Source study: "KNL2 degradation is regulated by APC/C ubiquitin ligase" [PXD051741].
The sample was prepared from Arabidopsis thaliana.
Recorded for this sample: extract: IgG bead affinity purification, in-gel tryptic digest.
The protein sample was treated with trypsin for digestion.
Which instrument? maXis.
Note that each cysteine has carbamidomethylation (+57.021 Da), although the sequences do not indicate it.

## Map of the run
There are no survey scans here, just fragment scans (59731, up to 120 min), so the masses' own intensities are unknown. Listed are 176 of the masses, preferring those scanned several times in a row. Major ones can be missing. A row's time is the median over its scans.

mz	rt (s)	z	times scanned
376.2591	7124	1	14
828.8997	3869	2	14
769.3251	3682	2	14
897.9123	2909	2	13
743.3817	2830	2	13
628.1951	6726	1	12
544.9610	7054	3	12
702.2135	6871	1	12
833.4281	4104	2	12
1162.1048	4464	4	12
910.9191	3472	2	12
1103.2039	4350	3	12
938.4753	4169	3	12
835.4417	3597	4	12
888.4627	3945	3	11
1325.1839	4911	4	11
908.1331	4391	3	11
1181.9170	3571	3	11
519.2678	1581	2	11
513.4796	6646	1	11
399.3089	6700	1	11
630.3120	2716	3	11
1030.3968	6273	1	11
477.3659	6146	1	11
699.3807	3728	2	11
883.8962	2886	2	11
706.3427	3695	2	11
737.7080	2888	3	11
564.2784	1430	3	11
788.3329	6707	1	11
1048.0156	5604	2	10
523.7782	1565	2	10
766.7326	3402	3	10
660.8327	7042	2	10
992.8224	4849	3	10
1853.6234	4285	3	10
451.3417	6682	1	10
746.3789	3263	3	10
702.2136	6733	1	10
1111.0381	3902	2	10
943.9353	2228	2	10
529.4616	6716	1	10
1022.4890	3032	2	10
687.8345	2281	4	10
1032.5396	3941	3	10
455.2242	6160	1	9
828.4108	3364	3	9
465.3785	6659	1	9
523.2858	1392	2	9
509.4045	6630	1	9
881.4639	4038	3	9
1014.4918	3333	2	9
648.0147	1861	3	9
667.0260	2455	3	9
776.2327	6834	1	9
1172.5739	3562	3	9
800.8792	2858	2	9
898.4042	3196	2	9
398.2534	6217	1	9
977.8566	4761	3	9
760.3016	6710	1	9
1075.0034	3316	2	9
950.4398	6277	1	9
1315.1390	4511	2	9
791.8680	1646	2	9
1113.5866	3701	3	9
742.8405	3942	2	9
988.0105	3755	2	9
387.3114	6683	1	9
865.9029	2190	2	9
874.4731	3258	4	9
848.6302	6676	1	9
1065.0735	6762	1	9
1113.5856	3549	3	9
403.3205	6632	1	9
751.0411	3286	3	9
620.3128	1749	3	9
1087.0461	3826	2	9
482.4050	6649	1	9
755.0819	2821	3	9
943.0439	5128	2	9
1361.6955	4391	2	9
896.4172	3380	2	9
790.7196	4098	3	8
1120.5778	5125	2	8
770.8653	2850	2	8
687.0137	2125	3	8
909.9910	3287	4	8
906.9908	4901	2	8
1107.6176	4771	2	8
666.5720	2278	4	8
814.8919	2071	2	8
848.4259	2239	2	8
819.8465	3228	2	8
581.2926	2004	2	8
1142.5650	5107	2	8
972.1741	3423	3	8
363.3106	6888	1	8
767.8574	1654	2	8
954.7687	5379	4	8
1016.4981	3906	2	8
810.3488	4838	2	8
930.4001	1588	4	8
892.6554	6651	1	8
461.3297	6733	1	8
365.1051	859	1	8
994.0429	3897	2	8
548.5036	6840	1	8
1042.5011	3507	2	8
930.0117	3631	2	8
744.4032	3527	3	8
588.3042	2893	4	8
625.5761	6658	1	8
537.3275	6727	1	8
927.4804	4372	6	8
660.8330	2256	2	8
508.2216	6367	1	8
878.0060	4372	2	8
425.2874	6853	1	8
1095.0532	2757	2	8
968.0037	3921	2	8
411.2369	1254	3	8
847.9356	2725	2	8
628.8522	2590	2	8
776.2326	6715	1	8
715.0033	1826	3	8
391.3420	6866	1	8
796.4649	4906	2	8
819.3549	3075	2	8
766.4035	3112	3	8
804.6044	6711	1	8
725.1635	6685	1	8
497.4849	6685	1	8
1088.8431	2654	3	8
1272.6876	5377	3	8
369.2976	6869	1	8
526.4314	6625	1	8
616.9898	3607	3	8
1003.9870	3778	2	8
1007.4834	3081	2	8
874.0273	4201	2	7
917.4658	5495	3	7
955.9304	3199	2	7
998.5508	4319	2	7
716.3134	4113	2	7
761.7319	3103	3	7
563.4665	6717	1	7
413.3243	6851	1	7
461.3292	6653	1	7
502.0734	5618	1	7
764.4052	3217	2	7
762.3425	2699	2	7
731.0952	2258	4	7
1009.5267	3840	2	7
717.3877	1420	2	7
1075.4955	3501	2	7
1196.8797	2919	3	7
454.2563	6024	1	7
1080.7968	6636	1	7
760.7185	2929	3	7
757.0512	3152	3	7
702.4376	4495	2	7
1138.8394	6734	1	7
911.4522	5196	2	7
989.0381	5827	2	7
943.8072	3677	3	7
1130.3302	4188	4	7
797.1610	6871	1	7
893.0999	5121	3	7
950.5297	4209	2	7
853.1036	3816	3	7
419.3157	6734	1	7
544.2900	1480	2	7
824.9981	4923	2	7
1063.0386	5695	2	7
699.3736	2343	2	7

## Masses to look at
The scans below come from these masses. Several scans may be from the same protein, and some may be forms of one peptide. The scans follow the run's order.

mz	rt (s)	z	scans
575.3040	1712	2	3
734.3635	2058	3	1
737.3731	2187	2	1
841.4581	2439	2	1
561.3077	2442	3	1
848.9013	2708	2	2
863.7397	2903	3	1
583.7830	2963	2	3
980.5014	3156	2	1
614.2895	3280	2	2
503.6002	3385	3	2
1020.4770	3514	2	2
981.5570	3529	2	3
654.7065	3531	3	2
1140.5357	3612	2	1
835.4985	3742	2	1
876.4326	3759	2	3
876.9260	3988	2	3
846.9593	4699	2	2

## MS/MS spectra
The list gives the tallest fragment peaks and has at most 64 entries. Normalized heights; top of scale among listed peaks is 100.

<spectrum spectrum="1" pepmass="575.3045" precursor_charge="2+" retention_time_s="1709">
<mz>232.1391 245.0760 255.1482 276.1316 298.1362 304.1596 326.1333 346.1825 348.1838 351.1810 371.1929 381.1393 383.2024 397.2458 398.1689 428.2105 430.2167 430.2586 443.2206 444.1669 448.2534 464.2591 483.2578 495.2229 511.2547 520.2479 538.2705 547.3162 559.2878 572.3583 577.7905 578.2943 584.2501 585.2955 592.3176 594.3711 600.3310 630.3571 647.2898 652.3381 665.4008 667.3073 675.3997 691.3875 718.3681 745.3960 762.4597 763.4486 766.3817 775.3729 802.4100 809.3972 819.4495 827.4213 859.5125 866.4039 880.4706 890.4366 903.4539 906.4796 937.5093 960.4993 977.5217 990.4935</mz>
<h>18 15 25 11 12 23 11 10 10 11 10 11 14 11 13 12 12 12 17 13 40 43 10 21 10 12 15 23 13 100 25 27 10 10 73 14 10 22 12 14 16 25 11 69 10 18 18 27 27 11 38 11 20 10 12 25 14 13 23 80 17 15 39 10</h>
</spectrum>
Annotation: y8 906.4796; y5 592.3176; y6 691.3875; y4 464.2591; y9 977.5217; y7-NH3 802.4100; y7 819.4495; y9-NH3 960.4993
Ranking: {"TAASQVQAAFR": 0.99}

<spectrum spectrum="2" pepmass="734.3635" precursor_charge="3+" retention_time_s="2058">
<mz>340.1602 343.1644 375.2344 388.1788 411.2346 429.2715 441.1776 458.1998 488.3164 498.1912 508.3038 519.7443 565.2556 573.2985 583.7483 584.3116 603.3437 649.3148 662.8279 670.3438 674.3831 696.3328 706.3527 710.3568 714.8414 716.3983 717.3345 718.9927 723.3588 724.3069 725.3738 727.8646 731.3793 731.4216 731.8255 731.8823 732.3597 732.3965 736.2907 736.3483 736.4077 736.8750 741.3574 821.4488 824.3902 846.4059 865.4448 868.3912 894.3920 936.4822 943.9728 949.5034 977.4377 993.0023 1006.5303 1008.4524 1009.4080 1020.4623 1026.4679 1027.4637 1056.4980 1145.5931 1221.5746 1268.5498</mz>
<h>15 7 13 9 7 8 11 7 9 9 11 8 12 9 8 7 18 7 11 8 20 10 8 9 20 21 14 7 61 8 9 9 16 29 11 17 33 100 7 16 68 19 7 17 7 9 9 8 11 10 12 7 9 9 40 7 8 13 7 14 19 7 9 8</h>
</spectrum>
Annotation: b9 1056.4980; y17^2 993.0023; y13-NH3^2 727.8646; y10^2 573.2985; b9-H2O^2 519.7443; y5 649.3148; y10 1145.5931
Ranking: {"SEVEERPTQPTIGQEEMLK": 0.60, "something else": 0.40}

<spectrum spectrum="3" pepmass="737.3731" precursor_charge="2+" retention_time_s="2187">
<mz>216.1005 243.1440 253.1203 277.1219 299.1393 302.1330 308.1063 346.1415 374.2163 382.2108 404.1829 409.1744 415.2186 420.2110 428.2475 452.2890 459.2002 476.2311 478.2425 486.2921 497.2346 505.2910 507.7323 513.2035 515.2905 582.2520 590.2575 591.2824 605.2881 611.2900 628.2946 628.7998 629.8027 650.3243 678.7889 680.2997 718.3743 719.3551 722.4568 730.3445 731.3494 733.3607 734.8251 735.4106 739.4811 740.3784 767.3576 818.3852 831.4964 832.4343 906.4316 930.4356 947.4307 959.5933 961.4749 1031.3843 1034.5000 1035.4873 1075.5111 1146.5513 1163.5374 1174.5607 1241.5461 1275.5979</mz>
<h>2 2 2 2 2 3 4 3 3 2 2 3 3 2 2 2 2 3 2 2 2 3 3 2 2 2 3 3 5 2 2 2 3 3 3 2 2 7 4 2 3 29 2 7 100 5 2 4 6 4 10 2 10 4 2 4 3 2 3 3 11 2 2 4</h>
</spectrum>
Annotation: y8 947.4307; y7 818.3852; y11 1275.5979; y11-NH3^2 629.8027; y4 476.2311; y4-NH3 459.2002; y10 1174.5607
Ranking: {"VVTNLENLDAEEK": 0.90}

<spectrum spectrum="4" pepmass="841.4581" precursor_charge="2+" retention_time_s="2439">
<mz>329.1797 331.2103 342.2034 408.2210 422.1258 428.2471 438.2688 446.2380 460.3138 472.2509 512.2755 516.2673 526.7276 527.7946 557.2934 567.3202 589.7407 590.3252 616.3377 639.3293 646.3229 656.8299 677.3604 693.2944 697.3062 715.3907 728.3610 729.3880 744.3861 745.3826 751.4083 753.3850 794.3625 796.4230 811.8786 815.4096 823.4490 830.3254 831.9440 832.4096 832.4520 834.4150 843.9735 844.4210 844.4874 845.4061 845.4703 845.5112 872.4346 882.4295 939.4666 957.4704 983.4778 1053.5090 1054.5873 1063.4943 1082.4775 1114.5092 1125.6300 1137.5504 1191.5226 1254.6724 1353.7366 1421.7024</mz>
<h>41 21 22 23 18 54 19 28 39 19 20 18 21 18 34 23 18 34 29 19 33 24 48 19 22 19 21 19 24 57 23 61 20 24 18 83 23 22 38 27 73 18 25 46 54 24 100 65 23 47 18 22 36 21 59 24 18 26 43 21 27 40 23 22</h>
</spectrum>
Annotation: precursor-H2O^2 832.4520; y9 1054.5873; b4 428.2471; y12^2 677.3604; y10 1125.6300; b3 329.1797; y11 1254.6724; y4 460.3138; b5 557.2934; b12-H2O^2 646.3229; y12 1353.7366; IVE internal 342.2034; y9^2 527.7946
Ranking: {"TNIVEAHTQVESLLK": 0.90}

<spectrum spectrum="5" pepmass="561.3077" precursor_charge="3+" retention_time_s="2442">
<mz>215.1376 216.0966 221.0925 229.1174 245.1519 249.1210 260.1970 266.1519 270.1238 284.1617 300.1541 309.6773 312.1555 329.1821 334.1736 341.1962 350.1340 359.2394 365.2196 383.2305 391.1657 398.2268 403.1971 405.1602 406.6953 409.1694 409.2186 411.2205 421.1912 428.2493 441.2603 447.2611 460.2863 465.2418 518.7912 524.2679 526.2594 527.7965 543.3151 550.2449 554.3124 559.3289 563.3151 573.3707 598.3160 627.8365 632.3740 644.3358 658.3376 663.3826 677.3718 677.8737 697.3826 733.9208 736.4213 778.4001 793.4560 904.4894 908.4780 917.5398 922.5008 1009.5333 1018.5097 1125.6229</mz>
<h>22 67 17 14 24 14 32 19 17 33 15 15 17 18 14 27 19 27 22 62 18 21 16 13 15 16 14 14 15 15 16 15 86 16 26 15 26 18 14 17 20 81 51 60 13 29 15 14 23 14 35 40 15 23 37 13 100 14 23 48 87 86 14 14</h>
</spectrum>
Same neutral mass as scan 4, in a different charge state and at about the same time. The peaks in common include that scan's b3, b4, y9^2, y10 and y12^2.
Annotation: b2 216.0966; y10^2 563.3151; y12^2 M+1 677.8737; y12^2 677.3718; y2 260.1970; y11^2 627.8365; y9-H2O^2 518.7912; y13^2 733.9208; y10-H2O^2 554.3124; y9^2 527.7965; b3 329.1821; b3-NH3 312.1555; b4 428.2493; VEA internal 300.1541; y10 1125.6229; b4-NH3 411.2205
Ranking: {"TNIVEAHTQVESLLK": 0.99}
Probably mixed in: LSEGYLTLAR, charge 2, m/z 561.81; its peaks: y3 359.2394; y4 460.2863; y5 573.3707; y7 793.4560; y8 922.5008; y9 1009.5333

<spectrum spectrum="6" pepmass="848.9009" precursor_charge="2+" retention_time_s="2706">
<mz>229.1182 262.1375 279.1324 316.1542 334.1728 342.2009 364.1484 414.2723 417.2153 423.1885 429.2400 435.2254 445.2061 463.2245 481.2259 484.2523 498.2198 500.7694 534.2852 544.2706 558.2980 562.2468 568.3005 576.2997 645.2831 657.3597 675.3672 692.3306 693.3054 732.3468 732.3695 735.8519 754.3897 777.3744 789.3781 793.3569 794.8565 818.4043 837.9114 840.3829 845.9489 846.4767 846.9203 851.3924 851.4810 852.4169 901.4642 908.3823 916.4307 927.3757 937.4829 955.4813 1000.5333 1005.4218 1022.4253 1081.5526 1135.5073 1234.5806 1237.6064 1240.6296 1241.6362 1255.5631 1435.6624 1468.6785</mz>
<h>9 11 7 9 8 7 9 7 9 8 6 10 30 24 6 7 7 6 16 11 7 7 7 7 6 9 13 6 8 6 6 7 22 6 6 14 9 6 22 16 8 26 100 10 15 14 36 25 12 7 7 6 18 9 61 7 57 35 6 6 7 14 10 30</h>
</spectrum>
Annotation: y9 1022.4253; y10 1135.5073; y11 1234.5806; y13 1468.6785; b4-H2O 445.2061; y8 908.3823; b4 463.2245; precursor-NH3^2 840.3829; y7 793.3569; b6 675.3672; y2 262.1375; b5-H2O 544.2706; a4 435.2254; b13 1435.6624; b2 229.1182; b6-H2O 657.3597; ESF internal 364.1484; b3 316.1542
Ranking: {"VESFVLNDSSDEIDK": 0.99}

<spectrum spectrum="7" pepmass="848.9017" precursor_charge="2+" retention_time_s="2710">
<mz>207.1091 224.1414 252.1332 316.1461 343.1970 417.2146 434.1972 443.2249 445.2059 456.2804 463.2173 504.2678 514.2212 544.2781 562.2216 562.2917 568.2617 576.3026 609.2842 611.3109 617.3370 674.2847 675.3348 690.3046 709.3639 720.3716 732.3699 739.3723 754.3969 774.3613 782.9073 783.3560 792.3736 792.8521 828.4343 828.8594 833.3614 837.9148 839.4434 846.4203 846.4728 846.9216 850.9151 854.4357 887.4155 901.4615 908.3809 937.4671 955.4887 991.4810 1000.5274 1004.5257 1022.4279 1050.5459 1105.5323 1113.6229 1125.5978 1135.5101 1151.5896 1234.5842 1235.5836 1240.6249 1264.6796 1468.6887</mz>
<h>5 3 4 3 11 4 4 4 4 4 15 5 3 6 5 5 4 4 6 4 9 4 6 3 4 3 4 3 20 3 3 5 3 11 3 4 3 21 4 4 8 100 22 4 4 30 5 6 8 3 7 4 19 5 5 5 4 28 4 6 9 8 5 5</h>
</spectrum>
Same precursor as scan 6 and at about the same time. Recurring here: scan 6's b3, b4, y8, y9, y10, y11 and y13.
Annotation: y10 1135.5101; y9 1022.4279; b4 463.2173; y11 M+1 1235.5836; b5-H2O 544.2781; y11 1234.5842; y11-NH3^2 609.2842; y4 504.2678; y8 908.3809; b5 562.2917; y13 1468.6887; b4-H2O 445.2059; b8-NH3 887.4155; y10^2 568.2617; b3 316.1461; b9 991.4810
Ranking: {"VESFVLNDSSDEIDK": 0.99}

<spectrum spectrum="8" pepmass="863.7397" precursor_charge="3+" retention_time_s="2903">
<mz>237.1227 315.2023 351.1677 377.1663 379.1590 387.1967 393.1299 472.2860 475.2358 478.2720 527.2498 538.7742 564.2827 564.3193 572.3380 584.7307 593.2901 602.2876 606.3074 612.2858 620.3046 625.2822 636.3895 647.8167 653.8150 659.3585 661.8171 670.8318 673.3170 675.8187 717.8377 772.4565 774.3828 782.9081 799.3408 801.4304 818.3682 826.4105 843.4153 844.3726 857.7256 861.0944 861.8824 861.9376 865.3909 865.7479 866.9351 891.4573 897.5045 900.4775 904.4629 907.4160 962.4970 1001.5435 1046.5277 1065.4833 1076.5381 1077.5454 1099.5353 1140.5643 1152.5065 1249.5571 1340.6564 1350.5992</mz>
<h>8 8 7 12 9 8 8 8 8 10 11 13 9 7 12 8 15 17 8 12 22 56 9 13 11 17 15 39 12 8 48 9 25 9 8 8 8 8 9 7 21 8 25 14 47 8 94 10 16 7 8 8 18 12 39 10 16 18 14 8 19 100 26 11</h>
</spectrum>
Annotation: y11 1249.5571; y11^2 625.2822; b11^2 670.8318; b11 1340.6564; b10^2 620.3046; precursor-H2O^3 857.7256; y10 1152.5065; b9 M+1 1077.5454; b8 962.4970; b9 1076.5381; b11-H2O^2 661.8171; y5 593.2901; b9^2 538.7742; y12 1350.5992; y4 478.2720; b7 891.4573; y9 1065.4833; NYT internal 379.1590; y3 315.2023; a2 237.1227; y12^2 675.8187
Ranking: {"TYIRDEIANYTPSDEDLDYPAK": 0.90}

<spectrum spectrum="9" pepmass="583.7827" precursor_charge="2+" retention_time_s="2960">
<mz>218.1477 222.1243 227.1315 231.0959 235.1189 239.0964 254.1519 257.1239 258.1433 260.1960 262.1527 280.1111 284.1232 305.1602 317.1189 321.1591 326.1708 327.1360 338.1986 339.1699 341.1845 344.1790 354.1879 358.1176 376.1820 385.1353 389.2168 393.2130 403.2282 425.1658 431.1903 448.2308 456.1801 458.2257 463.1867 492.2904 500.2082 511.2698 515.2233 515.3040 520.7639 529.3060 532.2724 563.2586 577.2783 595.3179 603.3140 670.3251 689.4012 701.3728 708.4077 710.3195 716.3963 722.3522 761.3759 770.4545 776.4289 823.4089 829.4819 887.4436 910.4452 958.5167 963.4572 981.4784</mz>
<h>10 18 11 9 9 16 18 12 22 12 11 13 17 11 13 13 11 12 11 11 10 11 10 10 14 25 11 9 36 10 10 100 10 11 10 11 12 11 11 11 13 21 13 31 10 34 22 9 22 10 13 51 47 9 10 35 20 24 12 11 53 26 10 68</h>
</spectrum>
Annotation: y3 448.2308; y8 981.4784; y7 910.4452; y5 710.3195; y4 563.2586; y6 823.4089; b3 257.1239; y2 262.1527; y8-H2O 963.4572
Ranking: {"GQASLFDWSR": 0.99}

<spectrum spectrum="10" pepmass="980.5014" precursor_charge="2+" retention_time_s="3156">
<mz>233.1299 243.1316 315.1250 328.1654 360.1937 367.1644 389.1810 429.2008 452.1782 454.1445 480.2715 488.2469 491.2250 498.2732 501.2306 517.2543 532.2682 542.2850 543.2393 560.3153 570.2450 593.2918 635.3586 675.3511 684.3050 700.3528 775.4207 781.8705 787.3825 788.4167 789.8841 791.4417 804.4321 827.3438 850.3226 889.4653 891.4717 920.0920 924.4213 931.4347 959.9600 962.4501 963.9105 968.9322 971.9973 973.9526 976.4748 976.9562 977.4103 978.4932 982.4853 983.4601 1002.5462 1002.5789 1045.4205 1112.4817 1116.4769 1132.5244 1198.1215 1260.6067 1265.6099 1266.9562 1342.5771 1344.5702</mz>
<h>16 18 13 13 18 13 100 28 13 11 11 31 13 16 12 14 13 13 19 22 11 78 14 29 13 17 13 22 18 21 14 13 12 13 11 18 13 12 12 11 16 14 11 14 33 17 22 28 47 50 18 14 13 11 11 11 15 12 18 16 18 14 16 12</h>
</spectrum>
Annotation: precursor-NH3^2 971.9973; y6 675.3511; y5 560.3153; y7 788.4167; b7 787.3825; b2 243.1316; y8 889.4653; y3 360.1937; b6 700.3528; y9 1002.5462
Ranking: {"IELENTSGNLTLDSLANR": 0.99}

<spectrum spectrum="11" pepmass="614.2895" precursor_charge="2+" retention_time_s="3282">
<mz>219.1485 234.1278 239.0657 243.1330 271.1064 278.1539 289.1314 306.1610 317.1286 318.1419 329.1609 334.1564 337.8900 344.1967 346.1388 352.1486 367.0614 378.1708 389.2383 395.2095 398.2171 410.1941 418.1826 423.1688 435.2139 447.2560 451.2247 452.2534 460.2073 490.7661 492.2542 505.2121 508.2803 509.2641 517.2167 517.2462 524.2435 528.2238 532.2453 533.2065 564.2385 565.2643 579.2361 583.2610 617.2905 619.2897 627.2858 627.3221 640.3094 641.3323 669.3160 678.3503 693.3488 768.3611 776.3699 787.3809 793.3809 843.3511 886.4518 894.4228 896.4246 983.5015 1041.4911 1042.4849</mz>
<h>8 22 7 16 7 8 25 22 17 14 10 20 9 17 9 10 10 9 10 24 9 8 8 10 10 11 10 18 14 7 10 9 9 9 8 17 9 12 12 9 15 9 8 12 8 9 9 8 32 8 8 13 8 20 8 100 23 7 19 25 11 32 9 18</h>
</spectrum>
Annotation: y8 894.4228; y7 793.3809; a2 306.1610; b2 334.1564; y6 678.3503; y9 1041.4911; y5 565.2643; y2 278.1539
Ranking: {"WFTDLESAMK": 0.90}

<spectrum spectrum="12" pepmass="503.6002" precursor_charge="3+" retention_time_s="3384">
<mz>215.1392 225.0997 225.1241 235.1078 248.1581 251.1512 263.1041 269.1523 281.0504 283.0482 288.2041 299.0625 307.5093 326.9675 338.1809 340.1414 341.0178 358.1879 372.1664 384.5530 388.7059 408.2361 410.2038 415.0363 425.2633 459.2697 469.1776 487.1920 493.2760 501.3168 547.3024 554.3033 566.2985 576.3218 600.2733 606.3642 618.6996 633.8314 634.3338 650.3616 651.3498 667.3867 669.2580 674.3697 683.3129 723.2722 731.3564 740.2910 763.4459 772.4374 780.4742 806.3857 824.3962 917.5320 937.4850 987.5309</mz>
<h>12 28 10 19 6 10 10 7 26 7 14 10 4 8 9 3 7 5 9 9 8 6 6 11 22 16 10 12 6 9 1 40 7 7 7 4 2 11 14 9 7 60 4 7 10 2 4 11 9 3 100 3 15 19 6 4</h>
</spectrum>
Annotation: y6 780.4742; y5 667.3867; y4 554.3033; SH internal 225.0997; y3 425.2633; y7 917.5320; FS internal 235.1078; y7^2 459.2697; b7-H2O 824.3962; y2 288.2041; y10^2 M+1 634.3338; a2 215.1392; DFSH internal 487.1920; y10^2 633.8314; b2-H2O 225.1241; HL internal 251.1512; DF internal 263.1041; FSH internal 372.1664; SHL internal 338.1809; y5-NH3 650.3616; y6-NH3 763.4459; y9^2 576.3218; y3-NH3 408.2361; HLLE internal 493.2760; b8-H2O 937.4850; y8-NH3 987.5309
Ranking: {"ELDFSHLLEHLR": 0.99}

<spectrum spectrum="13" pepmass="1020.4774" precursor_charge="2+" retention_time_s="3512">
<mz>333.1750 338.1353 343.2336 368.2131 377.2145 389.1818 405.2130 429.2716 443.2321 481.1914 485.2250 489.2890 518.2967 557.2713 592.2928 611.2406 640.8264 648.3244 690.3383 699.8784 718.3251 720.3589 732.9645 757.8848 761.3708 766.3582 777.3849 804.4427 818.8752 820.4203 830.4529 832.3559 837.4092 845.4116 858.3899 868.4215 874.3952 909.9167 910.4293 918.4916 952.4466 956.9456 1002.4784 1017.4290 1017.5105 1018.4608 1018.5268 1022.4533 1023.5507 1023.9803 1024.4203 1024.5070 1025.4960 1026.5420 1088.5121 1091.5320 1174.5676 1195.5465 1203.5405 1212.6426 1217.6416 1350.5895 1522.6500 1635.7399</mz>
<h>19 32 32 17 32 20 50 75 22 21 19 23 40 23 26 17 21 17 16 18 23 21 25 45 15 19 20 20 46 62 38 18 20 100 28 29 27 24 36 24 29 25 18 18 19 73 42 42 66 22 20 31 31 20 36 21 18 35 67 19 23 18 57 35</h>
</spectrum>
Annotation: y8 845.4116; y11 1203.5405; y14 1522.6500; b4 405.2130; b5 518.2967; y17^2 910.4293; y10 1088.5121; y15 1635.7399; b11 1195.5465; b9 952.4466; b8 837.4092; y12 1350.5895; b7 690.3383
Ranking: {"YGAIIGDFN[+0.9840]GWSPTENAAR": 0.90}

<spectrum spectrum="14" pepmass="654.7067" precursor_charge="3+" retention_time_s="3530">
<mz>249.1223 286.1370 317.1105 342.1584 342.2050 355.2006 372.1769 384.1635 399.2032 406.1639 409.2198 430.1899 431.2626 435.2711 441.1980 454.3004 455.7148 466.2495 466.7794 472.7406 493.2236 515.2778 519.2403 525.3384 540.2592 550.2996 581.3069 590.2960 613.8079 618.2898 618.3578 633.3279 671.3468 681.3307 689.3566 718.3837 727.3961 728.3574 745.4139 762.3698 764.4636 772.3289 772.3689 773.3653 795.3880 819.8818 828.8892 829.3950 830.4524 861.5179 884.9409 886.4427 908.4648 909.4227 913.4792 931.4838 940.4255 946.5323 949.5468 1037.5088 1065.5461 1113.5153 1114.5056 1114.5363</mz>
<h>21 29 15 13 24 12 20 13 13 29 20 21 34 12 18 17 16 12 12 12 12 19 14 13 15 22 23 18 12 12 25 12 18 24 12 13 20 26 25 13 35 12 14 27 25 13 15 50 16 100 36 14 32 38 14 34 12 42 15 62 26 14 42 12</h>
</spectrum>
Annotation: y8 861.5179; y7 764.4636; b9 931.4838; y8^2 431.2626; y12^2 618.3578; b3 342.2050; b7 727.3961; y4 454.3004; b9-H2O 913.4792; y9^2 466.7794
Ranking: {"VELVGTQFGVAPPNVPLPK": 0.90}

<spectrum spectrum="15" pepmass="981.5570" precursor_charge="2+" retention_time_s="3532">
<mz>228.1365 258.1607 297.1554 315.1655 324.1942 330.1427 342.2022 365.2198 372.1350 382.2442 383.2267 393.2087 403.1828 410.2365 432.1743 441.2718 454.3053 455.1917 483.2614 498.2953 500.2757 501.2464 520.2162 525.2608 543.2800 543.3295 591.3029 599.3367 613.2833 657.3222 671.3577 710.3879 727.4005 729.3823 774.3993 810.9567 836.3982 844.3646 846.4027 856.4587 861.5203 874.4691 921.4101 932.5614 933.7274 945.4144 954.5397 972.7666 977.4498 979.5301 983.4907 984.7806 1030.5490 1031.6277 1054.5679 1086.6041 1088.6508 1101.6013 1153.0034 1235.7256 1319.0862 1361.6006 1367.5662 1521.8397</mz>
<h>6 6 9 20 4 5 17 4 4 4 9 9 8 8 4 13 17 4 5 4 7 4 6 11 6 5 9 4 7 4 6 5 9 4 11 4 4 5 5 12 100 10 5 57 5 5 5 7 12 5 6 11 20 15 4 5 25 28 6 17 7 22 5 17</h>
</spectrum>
Same neutral mass as scan 14, at another charge and at about the same time. Recurring here: that scan's b3, b7, y4 and y8.
Annotation: y8 861.5203; y9 932.5614; b11 1101.6013; y11 1088.6508; b10 1030.5490; y4 454.3053; y15 1521.8397; y12 1235.7256; b3 342.2022; y10 1031.6277; b4 441.2718; b8-H2O 856.4587; b8 874.4691; b7 727.4005; GVA internal 228.1365; b5 498.2953; y16^2 810.9567; VAPP internal 365.2198; b3-H2O 324.1942; b6 599.3367
Ranking: {"VELVGTQFGVAPPNVPLPK": 0.99}

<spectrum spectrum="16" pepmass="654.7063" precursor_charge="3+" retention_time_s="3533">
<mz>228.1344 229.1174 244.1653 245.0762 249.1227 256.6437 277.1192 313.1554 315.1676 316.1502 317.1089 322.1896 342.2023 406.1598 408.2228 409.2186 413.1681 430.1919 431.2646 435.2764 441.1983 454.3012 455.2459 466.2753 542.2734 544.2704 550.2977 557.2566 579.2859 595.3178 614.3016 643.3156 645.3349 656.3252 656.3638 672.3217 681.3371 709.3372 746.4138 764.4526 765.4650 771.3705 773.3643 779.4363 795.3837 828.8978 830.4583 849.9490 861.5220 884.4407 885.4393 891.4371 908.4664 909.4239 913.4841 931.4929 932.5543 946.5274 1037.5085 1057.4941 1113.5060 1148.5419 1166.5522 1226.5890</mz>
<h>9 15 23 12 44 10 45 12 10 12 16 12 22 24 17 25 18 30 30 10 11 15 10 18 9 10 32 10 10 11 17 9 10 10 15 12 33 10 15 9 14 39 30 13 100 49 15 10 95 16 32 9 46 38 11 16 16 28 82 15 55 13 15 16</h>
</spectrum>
Same precursor as scan 14 and at about the same time. The peaks in common include scan 14's b3, b9, y4, y7, y8 and y8^2.
Annotation: y8 861.5220; y8^2 431.2646; y2 244.1653; b3 342.2023; y9 932.5543; b9 931.4929; b2 229.1174; y4 454.3012; b9-H2O 913.4841; y7 764.4526
Ranking: {"VELVGTQFGVAPPNVPLPK": 0.90}

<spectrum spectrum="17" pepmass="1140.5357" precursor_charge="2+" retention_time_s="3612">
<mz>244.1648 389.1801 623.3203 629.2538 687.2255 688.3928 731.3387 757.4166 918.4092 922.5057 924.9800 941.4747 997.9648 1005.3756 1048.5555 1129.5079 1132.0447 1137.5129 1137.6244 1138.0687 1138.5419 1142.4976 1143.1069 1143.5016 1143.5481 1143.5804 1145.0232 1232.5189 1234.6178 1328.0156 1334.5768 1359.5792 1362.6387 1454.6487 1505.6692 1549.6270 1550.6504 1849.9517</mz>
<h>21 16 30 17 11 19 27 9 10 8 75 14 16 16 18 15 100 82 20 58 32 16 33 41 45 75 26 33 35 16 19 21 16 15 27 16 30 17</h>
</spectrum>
Annotation: y11 1234.6178; b12 1232.5189; y5 623.3203; b8 731.3387; y2 244.1648; y9 1048.5555; PYGA internal 389.1801; y18^2 997.9648
Ranking: {"ADVGPYGAWEGETPQVFMTPK": 0.90}

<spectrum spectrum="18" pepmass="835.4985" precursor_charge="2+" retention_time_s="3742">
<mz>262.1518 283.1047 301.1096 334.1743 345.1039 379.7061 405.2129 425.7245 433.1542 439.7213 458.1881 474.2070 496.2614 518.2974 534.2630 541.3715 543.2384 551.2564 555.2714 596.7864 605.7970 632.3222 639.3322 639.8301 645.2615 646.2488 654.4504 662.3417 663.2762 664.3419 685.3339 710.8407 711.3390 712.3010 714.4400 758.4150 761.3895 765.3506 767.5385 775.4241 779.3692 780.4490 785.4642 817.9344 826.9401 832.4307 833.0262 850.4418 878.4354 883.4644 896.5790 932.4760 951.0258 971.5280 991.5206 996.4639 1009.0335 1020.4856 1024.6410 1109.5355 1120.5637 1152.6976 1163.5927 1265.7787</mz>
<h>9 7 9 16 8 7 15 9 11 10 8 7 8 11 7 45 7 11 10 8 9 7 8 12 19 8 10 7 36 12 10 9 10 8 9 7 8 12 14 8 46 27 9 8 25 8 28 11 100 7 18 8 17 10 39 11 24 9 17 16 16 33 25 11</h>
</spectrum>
Annotation: y5 541.3715; y10 1152.6976; y8 896.5790; y9 1024.6410; b3 334.1743; b4 405.2129; y7 767.5385; y11 1265.7787; b5 518.2974; y6 654.4504
Ranking: {"VYAAIQQELLPILAK": 0.99}

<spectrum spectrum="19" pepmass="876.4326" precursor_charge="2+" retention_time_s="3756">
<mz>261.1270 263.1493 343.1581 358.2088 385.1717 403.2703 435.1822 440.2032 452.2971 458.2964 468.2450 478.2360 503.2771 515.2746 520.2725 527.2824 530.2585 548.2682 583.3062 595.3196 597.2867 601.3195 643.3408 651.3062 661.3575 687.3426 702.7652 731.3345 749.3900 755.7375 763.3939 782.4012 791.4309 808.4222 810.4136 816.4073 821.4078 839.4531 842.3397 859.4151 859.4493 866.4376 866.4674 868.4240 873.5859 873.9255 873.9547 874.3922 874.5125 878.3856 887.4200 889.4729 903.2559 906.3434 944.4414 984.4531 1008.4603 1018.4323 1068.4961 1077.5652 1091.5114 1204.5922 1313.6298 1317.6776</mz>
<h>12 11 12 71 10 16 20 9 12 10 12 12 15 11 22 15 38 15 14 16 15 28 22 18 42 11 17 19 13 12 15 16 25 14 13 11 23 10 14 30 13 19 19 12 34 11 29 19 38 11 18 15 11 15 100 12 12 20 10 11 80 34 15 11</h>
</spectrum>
Annotation: y11 944.4414; y12 1091.5114; y4 358.2088; b6 661.3575; b5-H2O 530.2585; y13 1204.5922; b6-H2O 643.3408; a5 520.2725; b4 435.1822; y8 731.3345; y10 887.4200; b5 548.2682; b7 808.4222; y14 1317.6776
Ranking: {"SFAEILFGGVDNGSPGGK": 0.90}

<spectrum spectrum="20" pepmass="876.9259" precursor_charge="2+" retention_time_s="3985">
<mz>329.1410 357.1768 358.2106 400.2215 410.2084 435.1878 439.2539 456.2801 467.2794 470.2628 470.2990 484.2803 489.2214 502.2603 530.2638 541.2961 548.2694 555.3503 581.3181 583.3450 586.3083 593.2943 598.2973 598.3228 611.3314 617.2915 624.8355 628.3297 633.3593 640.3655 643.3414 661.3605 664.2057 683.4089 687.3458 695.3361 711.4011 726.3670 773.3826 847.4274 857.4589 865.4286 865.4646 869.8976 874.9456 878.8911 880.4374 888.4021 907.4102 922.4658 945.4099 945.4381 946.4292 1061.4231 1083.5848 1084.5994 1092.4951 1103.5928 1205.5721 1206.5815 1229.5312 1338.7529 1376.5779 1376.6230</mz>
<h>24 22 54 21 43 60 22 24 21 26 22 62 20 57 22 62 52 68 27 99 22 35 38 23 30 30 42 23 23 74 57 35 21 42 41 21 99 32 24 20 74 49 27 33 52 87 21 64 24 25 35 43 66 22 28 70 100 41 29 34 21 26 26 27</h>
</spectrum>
Compared with scan 19, the neutral mass is about 0.99 Da heavier. The peaks in common include that scan's b4, b5, b6 and y4. Moved by the same mass: that scan's y10 to 888.4021, y11 to 945.4381, y12 to 1092.4951, y13 to 1205.5721.
Annotation: y12 1092.4951; y10 888.4021; b4 435.1878; b6-H2O 643.3414; y6 502.2603; y4 358.2106; b5 548.2694; b8 865.4286; y11 945.4381; b6 661.3605; y13 M+1 1206.5815; y7 617.2915; y13 1205.5721; b9 922.4658; a6 633.3593; b5-H2O 530.2638; b8-H2O 847.4274
Ranking: {"SFAEILFGGVDN[+0.9840]GSPGGK": 0.99}

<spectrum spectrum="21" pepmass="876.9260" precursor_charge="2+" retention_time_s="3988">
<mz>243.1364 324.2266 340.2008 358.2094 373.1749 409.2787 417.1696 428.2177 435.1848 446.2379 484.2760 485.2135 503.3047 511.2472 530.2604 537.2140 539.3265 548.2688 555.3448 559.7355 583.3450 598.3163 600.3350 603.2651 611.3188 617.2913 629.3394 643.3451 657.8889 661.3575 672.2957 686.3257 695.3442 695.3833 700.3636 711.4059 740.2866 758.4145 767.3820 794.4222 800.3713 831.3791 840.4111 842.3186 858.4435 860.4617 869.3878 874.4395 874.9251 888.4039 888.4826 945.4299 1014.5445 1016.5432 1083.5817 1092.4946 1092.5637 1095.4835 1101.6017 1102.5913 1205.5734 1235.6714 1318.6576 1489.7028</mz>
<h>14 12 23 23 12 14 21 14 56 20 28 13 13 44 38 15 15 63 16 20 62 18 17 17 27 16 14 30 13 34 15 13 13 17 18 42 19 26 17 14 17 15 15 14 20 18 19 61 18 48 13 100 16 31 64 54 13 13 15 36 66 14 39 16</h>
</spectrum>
The same precursor as scan 20 and at about the same time. Shared peaks include that scan's b5, b6, y4, y7, y10, y11, y12 and y13.
Annotation: y11 945.4299; y13 1205.5734; b5 548.2688; b4 435.1848; y12 1092.4946; y10 888.4039; y14 1318.6576; b5-H2O 530.2604; b6 661.3575; b6-H2O 643.3451; y4 358.2094; b4-H2O 417.1696; y7 617.2913; y9 831.3791; y5-NH3 428.2177
Ranking: {"SFAEILFGGVDN[+0.9840]GSPGGK": 0.85, "something else": 0.15}

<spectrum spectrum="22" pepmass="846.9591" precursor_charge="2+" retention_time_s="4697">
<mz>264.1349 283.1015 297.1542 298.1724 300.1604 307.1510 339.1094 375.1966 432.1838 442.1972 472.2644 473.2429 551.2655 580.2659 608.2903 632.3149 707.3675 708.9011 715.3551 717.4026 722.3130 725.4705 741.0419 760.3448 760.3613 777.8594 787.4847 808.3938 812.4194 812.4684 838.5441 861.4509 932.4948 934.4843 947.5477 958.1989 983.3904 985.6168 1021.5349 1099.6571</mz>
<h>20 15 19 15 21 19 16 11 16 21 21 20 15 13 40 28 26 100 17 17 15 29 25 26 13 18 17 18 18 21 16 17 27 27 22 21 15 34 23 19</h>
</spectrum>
Annotation: y13^2 708.9011; y9 985.6168; y7 725.4705; y10 1099.6571; PGYN internal 432.1838; y8 838.5441
Ranking: {"EFPGYNFIGLIIGPR": 0.90}

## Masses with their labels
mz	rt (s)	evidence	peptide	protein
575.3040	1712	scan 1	TAASQVQAAFR	COG3
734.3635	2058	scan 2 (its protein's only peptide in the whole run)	SEVEERPTQPTIGQEEMLK (uncertain)	At1g61190, if the peptide is right (rests on one peptide)
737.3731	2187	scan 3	VVTNLENLDAEEK	G-patch domain-containing protein (A0A5S9UTI3)
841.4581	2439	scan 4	TNIVEAHTQVESLLK	COG3
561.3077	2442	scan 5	TNIVEAHTQVESLLK	COG3
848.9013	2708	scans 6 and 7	VESFVLNDSSDEIDK	a variant or close relative of Uncharacterized protein (A0A178UJH9)
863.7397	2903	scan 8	TYIRDEIANYTPSDEDLDYPAK	COG3
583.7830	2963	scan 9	GQASLFDWSR	COG3
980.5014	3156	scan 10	IELENTSGNLTLDSLANR	G-patch domain-containing protein (A0A5S9UTI3)
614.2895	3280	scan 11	WFTDLESAMK	COG3
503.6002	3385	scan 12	ELDFSHLLEHLR	COG3
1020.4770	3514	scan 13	YGAIIGDFN[+0.9840]GWSPTENAAR	SBE3
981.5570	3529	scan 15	VELVGTQFGVAPPNVPLPK	COBL7
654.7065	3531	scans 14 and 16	VELVGTQFGVAPPNVPLPK	COBL7
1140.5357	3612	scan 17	ADVGPYGAWEGETPQVFMTPK	a variant or close relative of Uncharacterized protein (A0A178UJH9)
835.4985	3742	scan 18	VYAAIQQELLPILAK	COG3
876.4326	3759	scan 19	SFAEILFGGVDNGSPGGK	SBE3
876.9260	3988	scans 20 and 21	SFAEILFGGVDN[+0.9840]GSPGGK	SBE3
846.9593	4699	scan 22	EFPGYNFIGLIIGPR	SF1

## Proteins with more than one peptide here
- Scans 1, 4, 5, 8, 9, 11, 12 and 18: 7 peptides of Conserved oligomeric Golgi complex subunit 3 (COG3, F4HQ84). These scans cover residues 97-106, 259-269, 461-482, 589-600, 605-614, 709-723 and 743-757 of its 784 residues.
- Scans 3 and 10: 2 peptides of G-patch domain-containing protein (C24_LOCUS1754, A0A5S9UTI3). These scans cover residues 323-335 and 409-426 of its 849 residues.
- Scans 6, 7 and 17: 2 peptides of Uncharacterized protein (AXX17_At5g16920, A0A178UJH9) or of its close relatives.
- Scans 13, 19, 20 and 21: 2 peptides of 1,4-alpha-glucan-branching enzyme 3, chloroplastic/amyloplastic (SBE3, D2WL32). These scans cover residues 141-159 and 690-707 of its 899 residues.